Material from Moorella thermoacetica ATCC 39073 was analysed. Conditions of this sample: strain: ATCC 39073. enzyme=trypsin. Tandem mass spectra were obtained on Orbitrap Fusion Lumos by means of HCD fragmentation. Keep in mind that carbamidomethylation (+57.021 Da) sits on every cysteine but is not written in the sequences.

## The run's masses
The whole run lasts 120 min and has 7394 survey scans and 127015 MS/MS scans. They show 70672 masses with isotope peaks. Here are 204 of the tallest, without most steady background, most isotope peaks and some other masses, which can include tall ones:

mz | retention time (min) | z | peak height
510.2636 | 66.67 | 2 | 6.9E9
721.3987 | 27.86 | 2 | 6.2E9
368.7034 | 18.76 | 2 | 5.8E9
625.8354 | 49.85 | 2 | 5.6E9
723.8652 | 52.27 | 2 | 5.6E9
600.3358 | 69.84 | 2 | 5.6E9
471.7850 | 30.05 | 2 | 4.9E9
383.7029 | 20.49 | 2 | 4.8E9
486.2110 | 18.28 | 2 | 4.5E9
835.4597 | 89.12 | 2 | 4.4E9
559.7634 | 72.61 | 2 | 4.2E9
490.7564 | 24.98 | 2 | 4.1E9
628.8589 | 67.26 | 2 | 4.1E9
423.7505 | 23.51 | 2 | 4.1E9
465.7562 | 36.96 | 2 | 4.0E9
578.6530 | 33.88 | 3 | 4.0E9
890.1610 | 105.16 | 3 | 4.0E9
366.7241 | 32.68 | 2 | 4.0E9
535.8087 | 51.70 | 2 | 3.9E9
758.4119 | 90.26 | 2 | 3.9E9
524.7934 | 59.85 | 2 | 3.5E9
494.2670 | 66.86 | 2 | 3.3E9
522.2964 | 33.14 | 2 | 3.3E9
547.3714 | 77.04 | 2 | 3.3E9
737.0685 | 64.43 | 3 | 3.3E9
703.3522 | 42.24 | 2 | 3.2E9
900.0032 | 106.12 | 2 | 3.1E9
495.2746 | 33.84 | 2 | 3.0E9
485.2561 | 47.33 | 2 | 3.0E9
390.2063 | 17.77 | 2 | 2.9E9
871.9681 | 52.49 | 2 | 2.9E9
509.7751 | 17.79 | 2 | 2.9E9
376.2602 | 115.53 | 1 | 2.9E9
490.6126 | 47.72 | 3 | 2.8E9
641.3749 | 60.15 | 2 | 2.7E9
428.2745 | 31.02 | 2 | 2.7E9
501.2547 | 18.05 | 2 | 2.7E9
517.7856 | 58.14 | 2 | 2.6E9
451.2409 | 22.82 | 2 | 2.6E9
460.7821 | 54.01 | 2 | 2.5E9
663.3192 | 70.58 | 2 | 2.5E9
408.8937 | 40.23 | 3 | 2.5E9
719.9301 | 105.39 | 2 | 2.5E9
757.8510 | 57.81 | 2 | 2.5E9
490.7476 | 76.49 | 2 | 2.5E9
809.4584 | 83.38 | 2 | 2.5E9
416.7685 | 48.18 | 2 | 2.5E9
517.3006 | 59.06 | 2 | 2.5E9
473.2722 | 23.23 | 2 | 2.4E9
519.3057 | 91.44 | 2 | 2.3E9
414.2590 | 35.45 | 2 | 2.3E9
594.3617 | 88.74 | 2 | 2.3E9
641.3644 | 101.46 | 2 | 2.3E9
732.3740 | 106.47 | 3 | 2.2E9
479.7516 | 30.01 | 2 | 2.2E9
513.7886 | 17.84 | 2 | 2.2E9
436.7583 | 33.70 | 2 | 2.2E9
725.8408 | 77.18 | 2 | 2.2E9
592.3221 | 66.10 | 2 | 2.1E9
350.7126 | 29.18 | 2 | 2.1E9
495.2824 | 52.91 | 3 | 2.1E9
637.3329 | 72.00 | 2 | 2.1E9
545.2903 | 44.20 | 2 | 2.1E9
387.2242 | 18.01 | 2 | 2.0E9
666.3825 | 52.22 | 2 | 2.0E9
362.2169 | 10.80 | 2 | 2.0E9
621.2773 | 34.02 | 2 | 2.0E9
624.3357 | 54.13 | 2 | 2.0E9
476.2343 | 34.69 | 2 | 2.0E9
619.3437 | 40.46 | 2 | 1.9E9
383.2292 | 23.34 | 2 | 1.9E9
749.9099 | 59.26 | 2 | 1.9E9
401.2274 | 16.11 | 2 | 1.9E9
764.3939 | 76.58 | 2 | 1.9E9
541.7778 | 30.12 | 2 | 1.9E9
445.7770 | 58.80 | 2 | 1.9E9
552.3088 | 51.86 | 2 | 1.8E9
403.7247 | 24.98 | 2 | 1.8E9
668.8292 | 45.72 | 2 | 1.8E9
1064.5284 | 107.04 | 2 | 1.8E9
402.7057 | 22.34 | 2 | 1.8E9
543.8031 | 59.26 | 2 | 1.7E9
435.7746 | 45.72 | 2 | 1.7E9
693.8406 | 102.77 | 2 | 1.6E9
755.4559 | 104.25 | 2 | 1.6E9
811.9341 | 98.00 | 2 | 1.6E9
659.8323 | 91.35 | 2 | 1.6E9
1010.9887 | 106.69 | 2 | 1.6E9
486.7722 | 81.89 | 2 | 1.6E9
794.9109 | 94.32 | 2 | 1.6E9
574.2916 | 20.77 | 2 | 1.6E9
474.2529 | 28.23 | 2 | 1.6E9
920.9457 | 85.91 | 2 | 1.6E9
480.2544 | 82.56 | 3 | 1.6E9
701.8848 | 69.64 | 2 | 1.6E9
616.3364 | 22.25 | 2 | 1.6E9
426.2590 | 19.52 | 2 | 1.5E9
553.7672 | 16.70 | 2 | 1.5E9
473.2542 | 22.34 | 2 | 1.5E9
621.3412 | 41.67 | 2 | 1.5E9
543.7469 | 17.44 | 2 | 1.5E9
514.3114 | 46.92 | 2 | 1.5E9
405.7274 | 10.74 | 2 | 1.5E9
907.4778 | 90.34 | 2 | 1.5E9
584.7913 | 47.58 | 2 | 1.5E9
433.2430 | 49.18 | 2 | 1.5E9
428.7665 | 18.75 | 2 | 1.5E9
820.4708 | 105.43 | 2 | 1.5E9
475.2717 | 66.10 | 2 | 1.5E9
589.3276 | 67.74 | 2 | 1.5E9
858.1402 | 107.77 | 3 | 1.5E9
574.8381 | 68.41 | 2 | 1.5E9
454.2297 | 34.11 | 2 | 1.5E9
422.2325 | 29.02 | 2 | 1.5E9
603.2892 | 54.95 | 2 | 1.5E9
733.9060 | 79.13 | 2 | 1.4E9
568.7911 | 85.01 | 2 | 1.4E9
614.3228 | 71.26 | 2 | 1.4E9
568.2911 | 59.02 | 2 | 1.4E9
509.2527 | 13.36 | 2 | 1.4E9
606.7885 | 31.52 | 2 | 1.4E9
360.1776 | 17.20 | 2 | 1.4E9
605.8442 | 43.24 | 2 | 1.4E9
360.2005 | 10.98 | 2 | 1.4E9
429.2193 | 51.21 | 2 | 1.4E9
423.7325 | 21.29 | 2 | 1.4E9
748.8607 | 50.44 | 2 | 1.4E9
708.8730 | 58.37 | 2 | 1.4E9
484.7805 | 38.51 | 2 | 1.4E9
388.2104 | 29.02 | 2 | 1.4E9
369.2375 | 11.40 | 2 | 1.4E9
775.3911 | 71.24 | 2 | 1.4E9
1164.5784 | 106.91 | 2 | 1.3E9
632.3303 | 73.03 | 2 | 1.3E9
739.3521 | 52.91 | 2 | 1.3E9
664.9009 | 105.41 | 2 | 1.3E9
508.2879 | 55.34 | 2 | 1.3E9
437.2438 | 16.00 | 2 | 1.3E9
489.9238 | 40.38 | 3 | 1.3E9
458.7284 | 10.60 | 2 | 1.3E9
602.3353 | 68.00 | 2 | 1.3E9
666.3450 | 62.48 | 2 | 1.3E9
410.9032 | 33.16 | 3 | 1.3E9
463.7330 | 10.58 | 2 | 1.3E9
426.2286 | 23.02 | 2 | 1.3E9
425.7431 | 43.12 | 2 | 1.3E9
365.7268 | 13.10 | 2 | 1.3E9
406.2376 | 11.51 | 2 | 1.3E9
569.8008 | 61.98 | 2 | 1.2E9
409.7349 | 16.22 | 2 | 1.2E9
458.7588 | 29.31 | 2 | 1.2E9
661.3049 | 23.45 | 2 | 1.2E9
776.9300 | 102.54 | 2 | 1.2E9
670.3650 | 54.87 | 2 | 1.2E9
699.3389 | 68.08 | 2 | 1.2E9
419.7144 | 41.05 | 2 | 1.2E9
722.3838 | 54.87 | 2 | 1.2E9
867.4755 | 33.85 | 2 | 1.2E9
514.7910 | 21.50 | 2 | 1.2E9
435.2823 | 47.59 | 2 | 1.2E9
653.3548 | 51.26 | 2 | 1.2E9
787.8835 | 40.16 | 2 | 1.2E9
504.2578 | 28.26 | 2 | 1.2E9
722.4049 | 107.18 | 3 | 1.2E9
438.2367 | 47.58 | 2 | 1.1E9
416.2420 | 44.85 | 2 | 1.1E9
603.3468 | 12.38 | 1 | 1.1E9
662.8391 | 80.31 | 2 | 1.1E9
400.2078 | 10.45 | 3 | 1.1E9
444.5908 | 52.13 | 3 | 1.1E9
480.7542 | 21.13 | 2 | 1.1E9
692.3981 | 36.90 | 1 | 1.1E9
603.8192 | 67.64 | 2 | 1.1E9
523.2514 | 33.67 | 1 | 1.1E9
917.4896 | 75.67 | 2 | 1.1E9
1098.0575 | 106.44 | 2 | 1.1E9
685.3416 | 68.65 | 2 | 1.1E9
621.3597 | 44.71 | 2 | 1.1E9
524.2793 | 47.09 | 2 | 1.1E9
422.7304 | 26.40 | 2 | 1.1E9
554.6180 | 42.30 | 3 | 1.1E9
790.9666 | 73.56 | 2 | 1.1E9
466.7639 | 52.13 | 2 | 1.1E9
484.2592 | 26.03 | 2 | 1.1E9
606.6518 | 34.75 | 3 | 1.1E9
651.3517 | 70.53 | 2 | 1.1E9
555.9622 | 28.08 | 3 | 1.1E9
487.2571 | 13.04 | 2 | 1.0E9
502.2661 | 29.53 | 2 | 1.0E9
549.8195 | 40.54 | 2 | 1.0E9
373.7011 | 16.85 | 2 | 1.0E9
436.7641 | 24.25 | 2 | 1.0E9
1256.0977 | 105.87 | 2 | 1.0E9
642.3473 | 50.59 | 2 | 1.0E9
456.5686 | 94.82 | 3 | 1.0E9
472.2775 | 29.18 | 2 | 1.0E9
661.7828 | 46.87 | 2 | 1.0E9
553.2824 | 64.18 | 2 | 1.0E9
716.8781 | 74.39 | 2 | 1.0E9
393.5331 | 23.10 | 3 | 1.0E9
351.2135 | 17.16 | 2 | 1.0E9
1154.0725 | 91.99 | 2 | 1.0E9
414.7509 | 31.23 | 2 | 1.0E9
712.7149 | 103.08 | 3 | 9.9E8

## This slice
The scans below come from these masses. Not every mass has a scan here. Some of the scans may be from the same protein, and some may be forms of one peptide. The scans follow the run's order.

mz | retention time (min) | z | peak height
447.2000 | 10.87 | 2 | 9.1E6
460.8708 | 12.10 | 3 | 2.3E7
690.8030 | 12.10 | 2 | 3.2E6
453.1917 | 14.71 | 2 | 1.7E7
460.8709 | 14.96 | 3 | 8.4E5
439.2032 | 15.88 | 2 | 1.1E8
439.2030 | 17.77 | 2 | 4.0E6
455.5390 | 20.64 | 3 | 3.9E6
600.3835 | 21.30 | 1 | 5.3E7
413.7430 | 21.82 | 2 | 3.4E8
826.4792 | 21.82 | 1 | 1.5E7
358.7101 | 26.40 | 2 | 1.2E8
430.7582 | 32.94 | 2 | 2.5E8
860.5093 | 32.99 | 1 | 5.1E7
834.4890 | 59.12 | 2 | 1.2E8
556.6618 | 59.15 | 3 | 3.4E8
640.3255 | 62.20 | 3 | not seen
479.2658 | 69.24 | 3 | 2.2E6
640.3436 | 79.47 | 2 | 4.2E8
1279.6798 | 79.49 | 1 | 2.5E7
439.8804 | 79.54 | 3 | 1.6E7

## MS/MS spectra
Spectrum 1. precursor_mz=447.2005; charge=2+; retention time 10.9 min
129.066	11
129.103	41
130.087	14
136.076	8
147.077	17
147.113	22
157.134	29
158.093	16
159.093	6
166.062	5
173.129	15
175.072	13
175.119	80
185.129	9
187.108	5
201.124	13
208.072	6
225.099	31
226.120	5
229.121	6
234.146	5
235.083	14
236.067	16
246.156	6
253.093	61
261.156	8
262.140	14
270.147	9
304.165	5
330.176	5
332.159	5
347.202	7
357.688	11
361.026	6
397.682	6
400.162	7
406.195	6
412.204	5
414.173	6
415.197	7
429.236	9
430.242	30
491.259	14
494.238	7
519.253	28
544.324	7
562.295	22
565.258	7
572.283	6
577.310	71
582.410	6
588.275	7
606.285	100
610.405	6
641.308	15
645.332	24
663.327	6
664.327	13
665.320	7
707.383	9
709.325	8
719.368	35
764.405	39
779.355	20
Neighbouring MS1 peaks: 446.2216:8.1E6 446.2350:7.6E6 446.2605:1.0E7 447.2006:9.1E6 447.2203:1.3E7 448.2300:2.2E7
Ion assignments:
175.119 y1+
577.310 y5-CH4SO+
253.093 b2+
225.099 a2+
430.242 y4-CH4SO+
158.093 y1-NH3+
641.308 y5+
235.083 b2-H2O+
347.202 y3+
494.238 y4+
400.162 b3+
246.156 y2+
330.176 y3-NH3+
Top hit: DHFM[+15.9949]TAR [high]

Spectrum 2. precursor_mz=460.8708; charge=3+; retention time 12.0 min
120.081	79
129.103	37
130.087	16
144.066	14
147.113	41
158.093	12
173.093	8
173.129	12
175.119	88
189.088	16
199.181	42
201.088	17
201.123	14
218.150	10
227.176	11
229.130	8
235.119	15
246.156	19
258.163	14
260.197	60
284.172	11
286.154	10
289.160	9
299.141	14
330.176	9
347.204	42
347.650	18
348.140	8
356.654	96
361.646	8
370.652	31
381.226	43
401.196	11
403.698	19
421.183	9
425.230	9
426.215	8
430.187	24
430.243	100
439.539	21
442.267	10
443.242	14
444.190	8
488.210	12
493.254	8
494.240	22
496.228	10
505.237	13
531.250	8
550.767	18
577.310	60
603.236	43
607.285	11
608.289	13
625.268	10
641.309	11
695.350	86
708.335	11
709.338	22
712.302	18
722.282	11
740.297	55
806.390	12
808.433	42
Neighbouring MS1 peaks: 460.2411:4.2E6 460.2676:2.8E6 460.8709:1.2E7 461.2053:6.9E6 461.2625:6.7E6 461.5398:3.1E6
Against scan 1, this peptide measures about 487.20 Da heavier. The peaks in common include scan 1's y1+, y2+, y3+, y4+ and y5+. Moved by the same mass: scan 1's b2+ to 740.297 (b6+ here).
Ion assignments:
430.243 y4-CH4SO+
175.119 y1+
120.081 immonium F
577.310 y5-CH4SO+
740.297 b6+
603.236 b5+
347.204 y3+
370.652 b6++
494.240 y4+
439.539 precursor-CH4SO+++
246.156 y2+
712.302 a6+
189.088 a2+
158.093 y1-NH3+
488.210 b4+
722.282 b6-H2O+
641.309 y5+
330.176 y3-NH3+
229.130 y2-NH3+
361.646 b6-H2O++
444.190 b7++
Top hit: DTDRDHFM[+15.9949]TAR [high]

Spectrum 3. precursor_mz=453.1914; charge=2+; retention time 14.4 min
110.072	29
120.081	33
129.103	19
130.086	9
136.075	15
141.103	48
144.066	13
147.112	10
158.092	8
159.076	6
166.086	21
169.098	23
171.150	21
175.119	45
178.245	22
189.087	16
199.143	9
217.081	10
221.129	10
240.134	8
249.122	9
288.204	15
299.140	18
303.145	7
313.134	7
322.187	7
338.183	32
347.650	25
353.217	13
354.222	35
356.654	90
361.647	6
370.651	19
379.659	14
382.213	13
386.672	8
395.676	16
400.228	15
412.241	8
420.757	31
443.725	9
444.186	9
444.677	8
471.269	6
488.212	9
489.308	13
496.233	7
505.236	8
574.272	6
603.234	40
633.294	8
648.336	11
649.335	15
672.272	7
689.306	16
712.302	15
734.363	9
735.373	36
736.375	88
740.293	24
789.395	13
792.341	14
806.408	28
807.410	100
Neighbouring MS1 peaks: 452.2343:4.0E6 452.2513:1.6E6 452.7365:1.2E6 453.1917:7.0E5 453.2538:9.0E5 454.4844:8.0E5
Compared with scan 2, the neutral mass is about 475.22 Da lighter. The peaks in common include that scan's b4+, b5+, b6+ and b6++. Shifted by that mass: that scan's y5+ to 166.086 (y1+ here).
Ion assignments:
603.234 b5+
120.081 immonium F
110.072 immonium H
740.293 b6+
166.086 y1+
370.651 b6++
395.676 y6++
189.087 a2+
689.306 y5+
712.302 a6+
217.081 b2+
488.212 b4+
444.186 precursor-H2O++
386.672 y6-H2O++
444.677 precursor-NH3++
672.272 y5-NH3+
303.145 y2+
574.272 y4+
361.647 b6-H2O++
Top hit: DTDRDHF [high]

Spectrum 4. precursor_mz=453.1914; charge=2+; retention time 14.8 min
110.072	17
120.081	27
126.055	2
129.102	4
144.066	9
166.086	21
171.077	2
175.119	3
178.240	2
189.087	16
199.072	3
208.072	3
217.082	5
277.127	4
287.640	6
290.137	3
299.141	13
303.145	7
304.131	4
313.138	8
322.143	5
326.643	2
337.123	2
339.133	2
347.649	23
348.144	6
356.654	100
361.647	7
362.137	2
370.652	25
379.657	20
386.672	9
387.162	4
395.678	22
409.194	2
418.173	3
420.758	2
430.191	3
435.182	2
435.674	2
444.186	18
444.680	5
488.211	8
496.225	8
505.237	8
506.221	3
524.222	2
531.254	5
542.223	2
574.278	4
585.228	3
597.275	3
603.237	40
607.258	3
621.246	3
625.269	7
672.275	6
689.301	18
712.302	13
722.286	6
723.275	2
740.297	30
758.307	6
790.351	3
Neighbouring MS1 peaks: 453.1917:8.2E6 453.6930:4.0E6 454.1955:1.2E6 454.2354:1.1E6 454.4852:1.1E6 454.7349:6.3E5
Same precursor as scan 3 and at about the same time. Shared peaks include that scan's b5+, b6+, b6++, y1+, y2+, y4+, y5+ and y6++.
Ion assignments:
603.237 b5+
740.297 b6+
120.081 immonium F
370.652 b6++
395.678 y6++
166.086 y1+
444.186 precursor-H2O++
689.301 y5+
110.072 immonium H
189.087 a2+
712.302 a6+
386.672 y6-H2O++
488.211 b4+
303.145 y2+
361.647 b6-H2O++
287.640 y4++
672.275 y5-NH3+
722.286 b6-H2O+
217.082 b2+
444.680 precursor-NH3++
574.278 y4+
387.162 y6-NH3++
585.228 b5-H2O+
199.072 b2-H2O+
790.351 y6+
418.173 y3+
524.222 int(DRDH)
409.194 int(RDH)
723.275 b6-NH3+
362.137 b6-NH3++
Top hit: DTDRDHF [high]

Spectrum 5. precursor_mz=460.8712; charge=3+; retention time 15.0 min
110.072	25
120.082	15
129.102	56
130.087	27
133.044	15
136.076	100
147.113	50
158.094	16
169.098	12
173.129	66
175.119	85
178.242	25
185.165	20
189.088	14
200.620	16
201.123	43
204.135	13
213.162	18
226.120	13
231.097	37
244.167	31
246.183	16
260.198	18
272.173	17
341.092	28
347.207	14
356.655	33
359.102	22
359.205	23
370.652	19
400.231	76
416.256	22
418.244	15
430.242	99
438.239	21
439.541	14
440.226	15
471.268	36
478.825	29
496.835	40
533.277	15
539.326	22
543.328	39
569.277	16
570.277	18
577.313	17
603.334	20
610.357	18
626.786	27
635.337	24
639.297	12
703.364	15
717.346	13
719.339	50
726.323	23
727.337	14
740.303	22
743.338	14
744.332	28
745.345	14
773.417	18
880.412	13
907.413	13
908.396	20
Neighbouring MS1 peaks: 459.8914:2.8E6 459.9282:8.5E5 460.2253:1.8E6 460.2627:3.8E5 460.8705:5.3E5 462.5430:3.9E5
The same precursor as scan 2, but 3 min later. Recurring here: scan 2's b6+, b6++, y1+ and y3+.
Ion assignments:
430.242 y4-CH4SO+
175.119 y1+
110.072 immonium H
740.303 b6+
370.652 b6++
577.313 y5-CH4SO+
158.094 y1-NH3+
120.082 immonium F
439.541 precursor-CH4SO+++
347.207 y3+
189.088 a2+
Top hit: DTDRDHFM[+15.9949]TAR [fairly high]

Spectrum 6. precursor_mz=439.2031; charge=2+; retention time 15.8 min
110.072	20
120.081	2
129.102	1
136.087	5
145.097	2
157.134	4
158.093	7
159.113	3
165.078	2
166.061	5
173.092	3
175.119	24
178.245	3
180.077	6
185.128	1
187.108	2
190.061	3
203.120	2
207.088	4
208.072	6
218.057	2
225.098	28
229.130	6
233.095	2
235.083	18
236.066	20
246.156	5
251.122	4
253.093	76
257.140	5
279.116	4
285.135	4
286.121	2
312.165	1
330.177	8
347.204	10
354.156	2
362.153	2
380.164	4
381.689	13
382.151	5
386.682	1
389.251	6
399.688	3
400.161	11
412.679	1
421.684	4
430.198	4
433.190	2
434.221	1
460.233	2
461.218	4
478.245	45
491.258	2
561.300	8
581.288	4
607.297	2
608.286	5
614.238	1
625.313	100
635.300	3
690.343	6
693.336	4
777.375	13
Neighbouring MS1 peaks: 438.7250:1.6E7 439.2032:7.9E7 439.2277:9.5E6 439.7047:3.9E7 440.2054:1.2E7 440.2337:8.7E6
Compared with scan 1, the neutral mass is about 15.99 Da lighter. Shared peaks include that scan's b2+, b3+, y1+, y2+ and y3+. Shifted by that mass: scan 1's y4+ to 478.245, y5+ to 625.313.
Ion assignments:
625.313 y5+
253.093 b2+
478.245 y4+
225.098 a2+
175.119 y1+
110.072 immonium H
235.083 b2-H2O+
381.689 y6++
400.161 b3+
347.204 y3+
330.177 y3-NH3+
158.093 y1-NH3+
229.130 y2-NH3+
382.151 b3-H2O+
257.140 int(HF-CO)
246.156 y2+
608.286 y5-NH3+
279.116 int(FM)
251.122 int(FM-CO)
430.198 precursor-H2O++
461.218 y4-NH3+
285.135 int(HF)
380.164 int(FMT)
173.092 int(TA)
607.297 y5-H2O+
120.081 immonium F
460.233 y4-H2O+
362.153 int(FMT-H2O)
145.097 int(TA-CO)
233.095 int(MT)
614.238 b5-H2O+
Top hit: DHFMTAR [high]
Probably mixed in: VSEGDTLR [z=2] - b2+ 187.108, y3+ 389.251, y5+ 561.300, y6+ 690.343, y7+ 777.375

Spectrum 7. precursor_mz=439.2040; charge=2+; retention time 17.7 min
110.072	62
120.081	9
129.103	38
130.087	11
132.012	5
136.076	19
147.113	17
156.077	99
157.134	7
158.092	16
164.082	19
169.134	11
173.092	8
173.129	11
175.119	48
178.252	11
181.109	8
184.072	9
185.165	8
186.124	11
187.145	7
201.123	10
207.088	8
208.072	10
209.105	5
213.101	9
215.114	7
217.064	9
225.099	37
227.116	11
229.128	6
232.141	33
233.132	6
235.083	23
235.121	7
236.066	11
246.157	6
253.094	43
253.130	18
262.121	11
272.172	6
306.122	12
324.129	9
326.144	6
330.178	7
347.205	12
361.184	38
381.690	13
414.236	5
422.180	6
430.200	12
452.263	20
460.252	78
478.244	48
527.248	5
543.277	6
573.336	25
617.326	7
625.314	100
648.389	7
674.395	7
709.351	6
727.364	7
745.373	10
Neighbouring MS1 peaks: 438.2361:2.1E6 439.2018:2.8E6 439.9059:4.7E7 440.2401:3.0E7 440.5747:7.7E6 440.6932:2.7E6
The same precursor as scan 6, but 2 min later. Recurring here: that scan's b2+, y1+, y2+, y3+, y4+, y5+ and y6++.
Ion assignments:
625.314 y5+
110.072 immonium H
478.244 y4+
175.119 y1+
253.094 b2+
225.099 a2+
235.083 b2-H2O+
158.092 y1-NH3+
381.690 y6++
430.200 precursor-H2O++
347.205 y3+
120.081 immonium F
330.178 y3-NH3+
229.128 y2-NH3+
246.157 y2+
Top hit: DHFMTAR [high]
Probably mixed in: VGKEETTIVEGR [z=3] - y2+ 232.141, y3+ 361.184, b4+ 414.236, y4+ 460.252, b5+ 543.277, y5+ 573.336, b7+ 745.373

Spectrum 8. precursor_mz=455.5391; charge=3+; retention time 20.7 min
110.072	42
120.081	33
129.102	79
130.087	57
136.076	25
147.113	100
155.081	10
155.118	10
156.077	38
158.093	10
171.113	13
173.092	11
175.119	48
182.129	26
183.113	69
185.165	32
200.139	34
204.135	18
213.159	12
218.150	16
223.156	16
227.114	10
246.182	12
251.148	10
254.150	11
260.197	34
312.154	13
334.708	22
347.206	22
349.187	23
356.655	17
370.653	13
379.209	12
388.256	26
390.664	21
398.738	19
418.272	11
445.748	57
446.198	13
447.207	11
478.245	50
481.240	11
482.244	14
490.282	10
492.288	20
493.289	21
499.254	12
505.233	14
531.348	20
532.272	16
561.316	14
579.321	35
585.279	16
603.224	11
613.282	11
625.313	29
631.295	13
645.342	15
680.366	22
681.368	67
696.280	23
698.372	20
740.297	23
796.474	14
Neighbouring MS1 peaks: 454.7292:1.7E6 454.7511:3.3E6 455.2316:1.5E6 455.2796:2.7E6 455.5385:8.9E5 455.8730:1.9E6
Against scan 2, this peptide measures about 16.00 Da lighter. The peaks in common include scan 2's b6+, b6++, y1+ and y3+. Shifted by that mass: that scan's y4+ to 478.245, y5+ to 625.313.
Ion assignments:
478.245 y4+
175.119 y1+
110.072 immonium H
120.081 immonium F
625.313 y5+
740.297 b6+
347.206 y3+
370.653 b6++
158.093 y1-NH3+
Top hit: DTDRDHFMTAR [fairly high]

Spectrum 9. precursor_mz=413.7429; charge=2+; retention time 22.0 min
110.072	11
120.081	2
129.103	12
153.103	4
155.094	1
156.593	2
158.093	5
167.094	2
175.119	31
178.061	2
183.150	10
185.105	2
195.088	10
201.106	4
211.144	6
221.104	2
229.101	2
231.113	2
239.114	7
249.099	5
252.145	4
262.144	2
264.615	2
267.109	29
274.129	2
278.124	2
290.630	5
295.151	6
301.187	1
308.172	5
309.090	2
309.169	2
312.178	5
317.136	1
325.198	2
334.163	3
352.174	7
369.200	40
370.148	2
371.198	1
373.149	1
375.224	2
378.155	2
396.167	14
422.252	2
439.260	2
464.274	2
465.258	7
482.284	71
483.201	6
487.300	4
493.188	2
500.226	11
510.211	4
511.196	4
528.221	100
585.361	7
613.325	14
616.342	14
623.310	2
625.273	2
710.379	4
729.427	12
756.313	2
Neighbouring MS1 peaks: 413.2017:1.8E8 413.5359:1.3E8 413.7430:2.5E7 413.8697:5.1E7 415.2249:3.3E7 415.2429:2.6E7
Ion assignments:
175.119 y1+
616.342 y5+
729.427 y6+
183.150 a2+
211.144 b2+
158.093 y1-NH3+
487.300 y4+
Top hit: PLEQIAR [fairly high]

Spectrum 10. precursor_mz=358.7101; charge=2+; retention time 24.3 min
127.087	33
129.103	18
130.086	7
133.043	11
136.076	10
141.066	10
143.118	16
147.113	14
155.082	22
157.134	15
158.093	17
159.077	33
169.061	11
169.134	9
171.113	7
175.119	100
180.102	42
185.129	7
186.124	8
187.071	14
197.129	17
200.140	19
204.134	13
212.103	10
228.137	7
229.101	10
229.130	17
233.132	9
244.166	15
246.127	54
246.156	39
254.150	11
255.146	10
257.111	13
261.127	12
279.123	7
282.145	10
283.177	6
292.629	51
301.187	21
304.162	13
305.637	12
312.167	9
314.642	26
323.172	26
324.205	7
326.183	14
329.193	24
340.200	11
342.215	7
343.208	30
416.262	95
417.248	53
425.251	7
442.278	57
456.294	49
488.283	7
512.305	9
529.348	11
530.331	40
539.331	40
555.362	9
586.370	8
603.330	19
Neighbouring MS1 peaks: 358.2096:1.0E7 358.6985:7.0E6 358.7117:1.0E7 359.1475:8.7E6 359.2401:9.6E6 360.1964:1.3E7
Ion assignments: none made
Top hit: no confident match

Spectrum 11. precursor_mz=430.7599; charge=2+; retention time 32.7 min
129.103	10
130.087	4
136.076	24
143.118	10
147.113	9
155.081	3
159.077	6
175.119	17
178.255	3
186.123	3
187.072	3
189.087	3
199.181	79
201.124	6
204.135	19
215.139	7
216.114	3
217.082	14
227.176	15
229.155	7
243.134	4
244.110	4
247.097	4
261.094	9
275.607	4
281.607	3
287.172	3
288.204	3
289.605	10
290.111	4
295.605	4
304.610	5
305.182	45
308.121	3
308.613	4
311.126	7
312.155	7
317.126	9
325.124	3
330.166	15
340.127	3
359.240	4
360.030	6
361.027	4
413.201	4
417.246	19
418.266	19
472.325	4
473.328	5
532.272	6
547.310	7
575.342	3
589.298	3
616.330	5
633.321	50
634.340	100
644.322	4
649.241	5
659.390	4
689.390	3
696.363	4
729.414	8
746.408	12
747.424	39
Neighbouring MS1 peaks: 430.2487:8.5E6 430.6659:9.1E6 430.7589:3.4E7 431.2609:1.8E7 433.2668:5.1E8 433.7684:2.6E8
Ion assignments:
634.340 y6+
199.181 a2+
305.182 y3+
747.424 y7+
418.266 y4+
204.135 y2+
227.176 b2+
330.166 int(LSE)
217.082 int(SE)
129.103 y1-H2O+
147.113 y1+
729.414 y7-H2O+
312.155 int(LSE-H2O)
215.139 int(IT)
547.310 y5+
201.124 y4-NH3++
159.077 int(TG)
616.330 y6-H2O+
130.087 y1-NH3+
243.134 int(EI)
287.172 y3-H2O+
189.087 int(SE-CO)
186.123 y2-H2O+
Top hit: ILSEITGK [high]

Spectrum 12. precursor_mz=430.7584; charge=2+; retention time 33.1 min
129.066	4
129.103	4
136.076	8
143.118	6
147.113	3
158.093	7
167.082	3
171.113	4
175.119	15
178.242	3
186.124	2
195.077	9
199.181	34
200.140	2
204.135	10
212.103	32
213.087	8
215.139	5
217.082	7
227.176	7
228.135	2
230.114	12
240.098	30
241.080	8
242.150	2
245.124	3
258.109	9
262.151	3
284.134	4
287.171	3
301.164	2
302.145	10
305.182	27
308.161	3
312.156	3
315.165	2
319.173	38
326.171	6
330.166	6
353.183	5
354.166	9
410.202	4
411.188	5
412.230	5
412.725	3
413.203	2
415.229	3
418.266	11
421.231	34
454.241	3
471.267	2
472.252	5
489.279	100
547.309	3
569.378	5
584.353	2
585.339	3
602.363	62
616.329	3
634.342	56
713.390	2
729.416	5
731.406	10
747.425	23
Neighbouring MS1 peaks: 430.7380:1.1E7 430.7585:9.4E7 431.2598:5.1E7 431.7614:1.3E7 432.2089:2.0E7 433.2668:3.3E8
The same precursor as scan 11 and at about the same time. The peaks in common include scan 11's b2+, y1+, y2+, y3+, y4+, y5+, y6+ and y7+.
Ion assignments:
634.342 y6+
199.181 a2+
305.182 y3+
747.425 y7+
418.266 y4+
204.135 y2+
227.176 b2+
330.166 int(LSE)
729.416 y7-H2O+
129.103 y1-H2O+
547.309 y5+
147.113 y1+
312.156 int(LSE-H2O)
287.171 y3-H2O+
616.329 y6-H2O+
186.124 y2-H2O+
Top hit: ILSEITGK [high]

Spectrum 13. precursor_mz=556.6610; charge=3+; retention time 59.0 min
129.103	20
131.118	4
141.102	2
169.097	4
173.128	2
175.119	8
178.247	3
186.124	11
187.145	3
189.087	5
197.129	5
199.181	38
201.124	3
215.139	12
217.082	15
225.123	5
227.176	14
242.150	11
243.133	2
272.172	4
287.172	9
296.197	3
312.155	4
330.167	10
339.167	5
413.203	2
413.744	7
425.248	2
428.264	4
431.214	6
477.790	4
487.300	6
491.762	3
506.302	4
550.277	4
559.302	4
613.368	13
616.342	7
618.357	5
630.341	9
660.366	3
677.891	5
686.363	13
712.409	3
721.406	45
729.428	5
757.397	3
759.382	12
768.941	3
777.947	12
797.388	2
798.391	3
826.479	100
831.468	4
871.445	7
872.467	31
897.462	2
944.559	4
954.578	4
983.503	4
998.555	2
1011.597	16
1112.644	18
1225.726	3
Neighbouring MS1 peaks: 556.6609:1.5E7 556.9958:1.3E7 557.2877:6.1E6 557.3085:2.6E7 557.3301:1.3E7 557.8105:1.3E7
Relative to scan 11, this peptide measures about 807.46 Da heavier. Shared peaks include that scan's b2+. Shifted by that mass: that scan's y1+ to 954.578 (y8+ here), y2+ to 1011.597 (y9+ here), y3+ to 1112.644 (y10+ here), y4+ to 1225.726 (y11+ here).
Ion assignments:
826.479 y7+
721.406 y13++
199.181 a2+
1112.644 y10+
1011.597 y9+
217.082 int(SE)
227.176 b2+
613.368 y11++
777.947 y14++
215.139 int(IT)
186.124 int(GK)
242.150 int(QI)
330.167 int(LSE)
287.172 int(TGK)
175.119 y1+
413.744 y7++
616.342 y5+
431.214 int(SEIT)
487.300 y4+
197.129 int(IT-H2O)
677.891 y12++
189.087 int(SE-CO)
729.428 y6+
225.123 int(EI-H2O)
954.578 y8+
312.155 int(LSE-H2O)
506.302 y9++
477.790 y8++
201.124 int(LS)
1225.726 y11+
187.145 int(IT-CO)
768.941 y14-H2O++
296.197 b3-H2O+
173.128 int(LS-CO)
243.133 int(EI)
Top hit: ILSEITGKPLEQIAR [high]

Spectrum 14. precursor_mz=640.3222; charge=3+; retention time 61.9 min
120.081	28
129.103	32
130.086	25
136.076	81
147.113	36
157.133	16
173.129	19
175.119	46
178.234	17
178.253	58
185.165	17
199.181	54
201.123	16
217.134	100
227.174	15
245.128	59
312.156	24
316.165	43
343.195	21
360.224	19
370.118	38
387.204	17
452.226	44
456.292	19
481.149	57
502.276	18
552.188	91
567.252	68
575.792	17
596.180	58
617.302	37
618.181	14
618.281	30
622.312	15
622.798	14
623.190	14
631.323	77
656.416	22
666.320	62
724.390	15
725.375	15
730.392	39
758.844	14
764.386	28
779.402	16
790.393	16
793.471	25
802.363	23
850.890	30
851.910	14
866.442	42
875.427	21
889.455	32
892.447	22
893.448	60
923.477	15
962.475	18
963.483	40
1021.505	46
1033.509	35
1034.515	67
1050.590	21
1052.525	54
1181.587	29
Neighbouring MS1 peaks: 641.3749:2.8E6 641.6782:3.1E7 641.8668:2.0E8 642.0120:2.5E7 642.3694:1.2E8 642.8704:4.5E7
Ion assignments: none made
Top hit: unassigned

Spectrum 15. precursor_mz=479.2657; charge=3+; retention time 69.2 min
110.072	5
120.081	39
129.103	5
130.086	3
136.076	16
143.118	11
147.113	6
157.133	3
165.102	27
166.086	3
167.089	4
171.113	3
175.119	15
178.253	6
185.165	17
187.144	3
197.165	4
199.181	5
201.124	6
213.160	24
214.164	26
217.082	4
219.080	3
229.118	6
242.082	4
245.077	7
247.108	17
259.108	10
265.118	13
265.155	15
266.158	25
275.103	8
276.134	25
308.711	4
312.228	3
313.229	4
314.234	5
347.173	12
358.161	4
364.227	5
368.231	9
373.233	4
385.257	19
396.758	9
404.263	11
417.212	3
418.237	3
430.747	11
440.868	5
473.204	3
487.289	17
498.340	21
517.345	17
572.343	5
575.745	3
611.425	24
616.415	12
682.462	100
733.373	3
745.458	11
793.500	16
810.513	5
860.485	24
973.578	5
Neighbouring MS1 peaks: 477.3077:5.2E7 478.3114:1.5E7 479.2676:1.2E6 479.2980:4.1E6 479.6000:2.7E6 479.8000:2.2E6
Ion assignments:
860.485 y7+
487.289 y8++
517.345 y4+
136.076 immonium Y
175.119 y1+
265.118 a2+
616.415 y5+
745.458 y6+
430.747 y7++
404.263 y3+
275.103 b2-H2O+
572.343 y10++
973.578 y8+
364.227 y6-H2O++
358.161 int(IDE)
373.233 y6++
308.711 y5++
Top hit: EYGLIDEVITKR [high]
Probably mixed in: FQAILPLR [z=2] - b2+ 276.134, b3+ 347.173, y3+ 385.257, y4+ 498.340, y5+ 611.425, y6+ 682.462

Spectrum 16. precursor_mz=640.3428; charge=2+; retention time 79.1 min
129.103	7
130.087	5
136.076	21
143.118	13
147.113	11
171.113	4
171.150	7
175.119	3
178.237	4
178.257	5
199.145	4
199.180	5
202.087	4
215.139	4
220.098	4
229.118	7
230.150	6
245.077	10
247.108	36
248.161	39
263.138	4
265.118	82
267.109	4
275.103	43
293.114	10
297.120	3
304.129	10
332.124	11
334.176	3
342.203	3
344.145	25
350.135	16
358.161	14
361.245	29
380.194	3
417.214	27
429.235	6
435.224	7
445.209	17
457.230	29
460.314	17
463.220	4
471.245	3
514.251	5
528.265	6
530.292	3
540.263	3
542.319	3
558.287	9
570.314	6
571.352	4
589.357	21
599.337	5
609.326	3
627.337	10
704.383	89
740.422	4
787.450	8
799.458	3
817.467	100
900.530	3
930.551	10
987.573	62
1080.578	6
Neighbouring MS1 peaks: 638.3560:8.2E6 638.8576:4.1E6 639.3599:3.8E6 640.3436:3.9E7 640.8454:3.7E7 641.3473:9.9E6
Relative to scan 15, the neutral mass is about 156.10 Da lighter. Moved by the same mass: scan 15's y3+ to 248.161 (y2+ here), y4+ to 361.245 (y3+ here), y5+ to 460.314 (y4+ here), y6+ to 589.357 (y5+ here), y7+ to 704.383 (y6+ here).
Ion assignments:
817.467 y7+
704.383 y6+
265.118 a2+
987.573 y9+
275.103 b2-H2O+
248.161 y2+
361.245 y3+
457.230 int(IDEV)
344.145 int(DEV)
589.357 y5+
136.076 immonium Y
445.209 b4-H2O+
460.314 y4+
350.135 b3+
358.161 int(IDE)
143.118 int(GL-CO)
147.113 y1+
332.124 b3-H2O+
930.551 y8+
245.077 int(DE)
293.114 b2+
129.103 y1-H2O+
229.118 int(ID)
435.224 a4+
230.150 y2-H2O+
130.087 y1-NH3+
571.352 y5-H2O+
463.220 b4+
171.113 int(GL)
215.139 int(IT)
799.458 y7-H2O+
342.203 int(LID)
334.176 int(YGL)
471.245 int(LIDE)
Top hit: EYGLIDEVITK [high]

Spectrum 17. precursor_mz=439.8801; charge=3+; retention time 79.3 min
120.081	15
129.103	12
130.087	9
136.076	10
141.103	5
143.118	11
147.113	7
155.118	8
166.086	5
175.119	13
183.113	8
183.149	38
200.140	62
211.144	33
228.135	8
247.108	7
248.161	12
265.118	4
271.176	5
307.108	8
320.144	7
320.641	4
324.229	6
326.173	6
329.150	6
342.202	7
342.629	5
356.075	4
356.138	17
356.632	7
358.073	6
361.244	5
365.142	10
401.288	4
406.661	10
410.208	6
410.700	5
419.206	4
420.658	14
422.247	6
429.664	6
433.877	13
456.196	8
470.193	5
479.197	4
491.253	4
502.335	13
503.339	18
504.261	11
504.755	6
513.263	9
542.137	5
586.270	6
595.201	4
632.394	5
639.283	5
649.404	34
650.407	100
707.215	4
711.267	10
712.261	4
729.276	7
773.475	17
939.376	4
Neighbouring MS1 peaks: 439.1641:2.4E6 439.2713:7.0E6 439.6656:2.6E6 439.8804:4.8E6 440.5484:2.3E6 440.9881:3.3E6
Relative to scan 16, this peptide measures about 37.95 Da heavier. Shared peaks include that scan's y1+, y2+ and y3+.
Ion assignments:
433.877 precursor-H2O+++
129.103 y1-H2O+
248.161 y2+
504.261 y9-H2O++
136.076 immonium Y
711.267 b6-H2O+
130.087 y1-NH3+
513.263 y9++
147.113 y1+
729.276 b6+
504.755 y9-NH3++
361.244 y3+
265.118 a2+
419.206 y7-H2O++
939.376 b8-H2O+
Top hit: EYGLIDEVITK and a calcium ion in place of two protons (+37.947 Da), position not fixed by the fragments [medium]

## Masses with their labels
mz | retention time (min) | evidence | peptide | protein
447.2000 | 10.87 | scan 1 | DHFM[+15.9949]TAR | clpP
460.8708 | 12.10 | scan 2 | DTDRDHFM[+15.9949]TAR | clpP
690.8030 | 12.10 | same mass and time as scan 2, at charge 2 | DTDRDHFM[+15.9949]TAR | clpP
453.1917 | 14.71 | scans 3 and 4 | DTDRDHF | clpP
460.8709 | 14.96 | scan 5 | DTDRDHFM[+15.9949]TAR | clpP
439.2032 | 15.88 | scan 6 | DHFMTAR | clpP
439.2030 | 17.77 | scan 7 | DHFMTAR | clpP
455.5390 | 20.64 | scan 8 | DTDRDHFMTAR | clpP
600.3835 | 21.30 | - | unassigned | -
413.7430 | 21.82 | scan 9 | PLEQIAR | clpP
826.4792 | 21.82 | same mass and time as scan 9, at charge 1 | PLEQIAR | clpP
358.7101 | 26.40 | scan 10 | unassigned | -
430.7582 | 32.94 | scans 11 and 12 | ILSEITGK | clpP
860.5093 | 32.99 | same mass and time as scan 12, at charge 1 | ILSEITGK | clpP
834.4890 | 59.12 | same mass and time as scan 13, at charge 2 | ILSEITGKPLEQIAR | clpP
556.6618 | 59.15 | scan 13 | ILSEITGKPLEQIAR | clpP
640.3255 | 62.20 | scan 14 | unassigned | -
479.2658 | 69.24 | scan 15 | EYGLIDEVITKR | clpP
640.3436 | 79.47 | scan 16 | EYGLIDEVITK | clpP
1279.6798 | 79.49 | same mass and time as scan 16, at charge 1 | EYGLIDEVITK | clpP
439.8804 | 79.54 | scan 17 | EYGLIDEVITK plus a calcium ion in place of two protons (+37.947 Da), site not determined (uncertain) | clpP, if the peptide is right

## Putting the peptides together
- Scans 1, 2, 3, 4, 5, 6, 7, 8, 9, 11, 12, 13, 15 and 16: 8 peptides of ATP-dependent Clp protease proteolytic subunit (clpP, Q2RL31). These scans cover residues 154-179 and 183-194 of its 199 residues. Scan 17 may belong here too.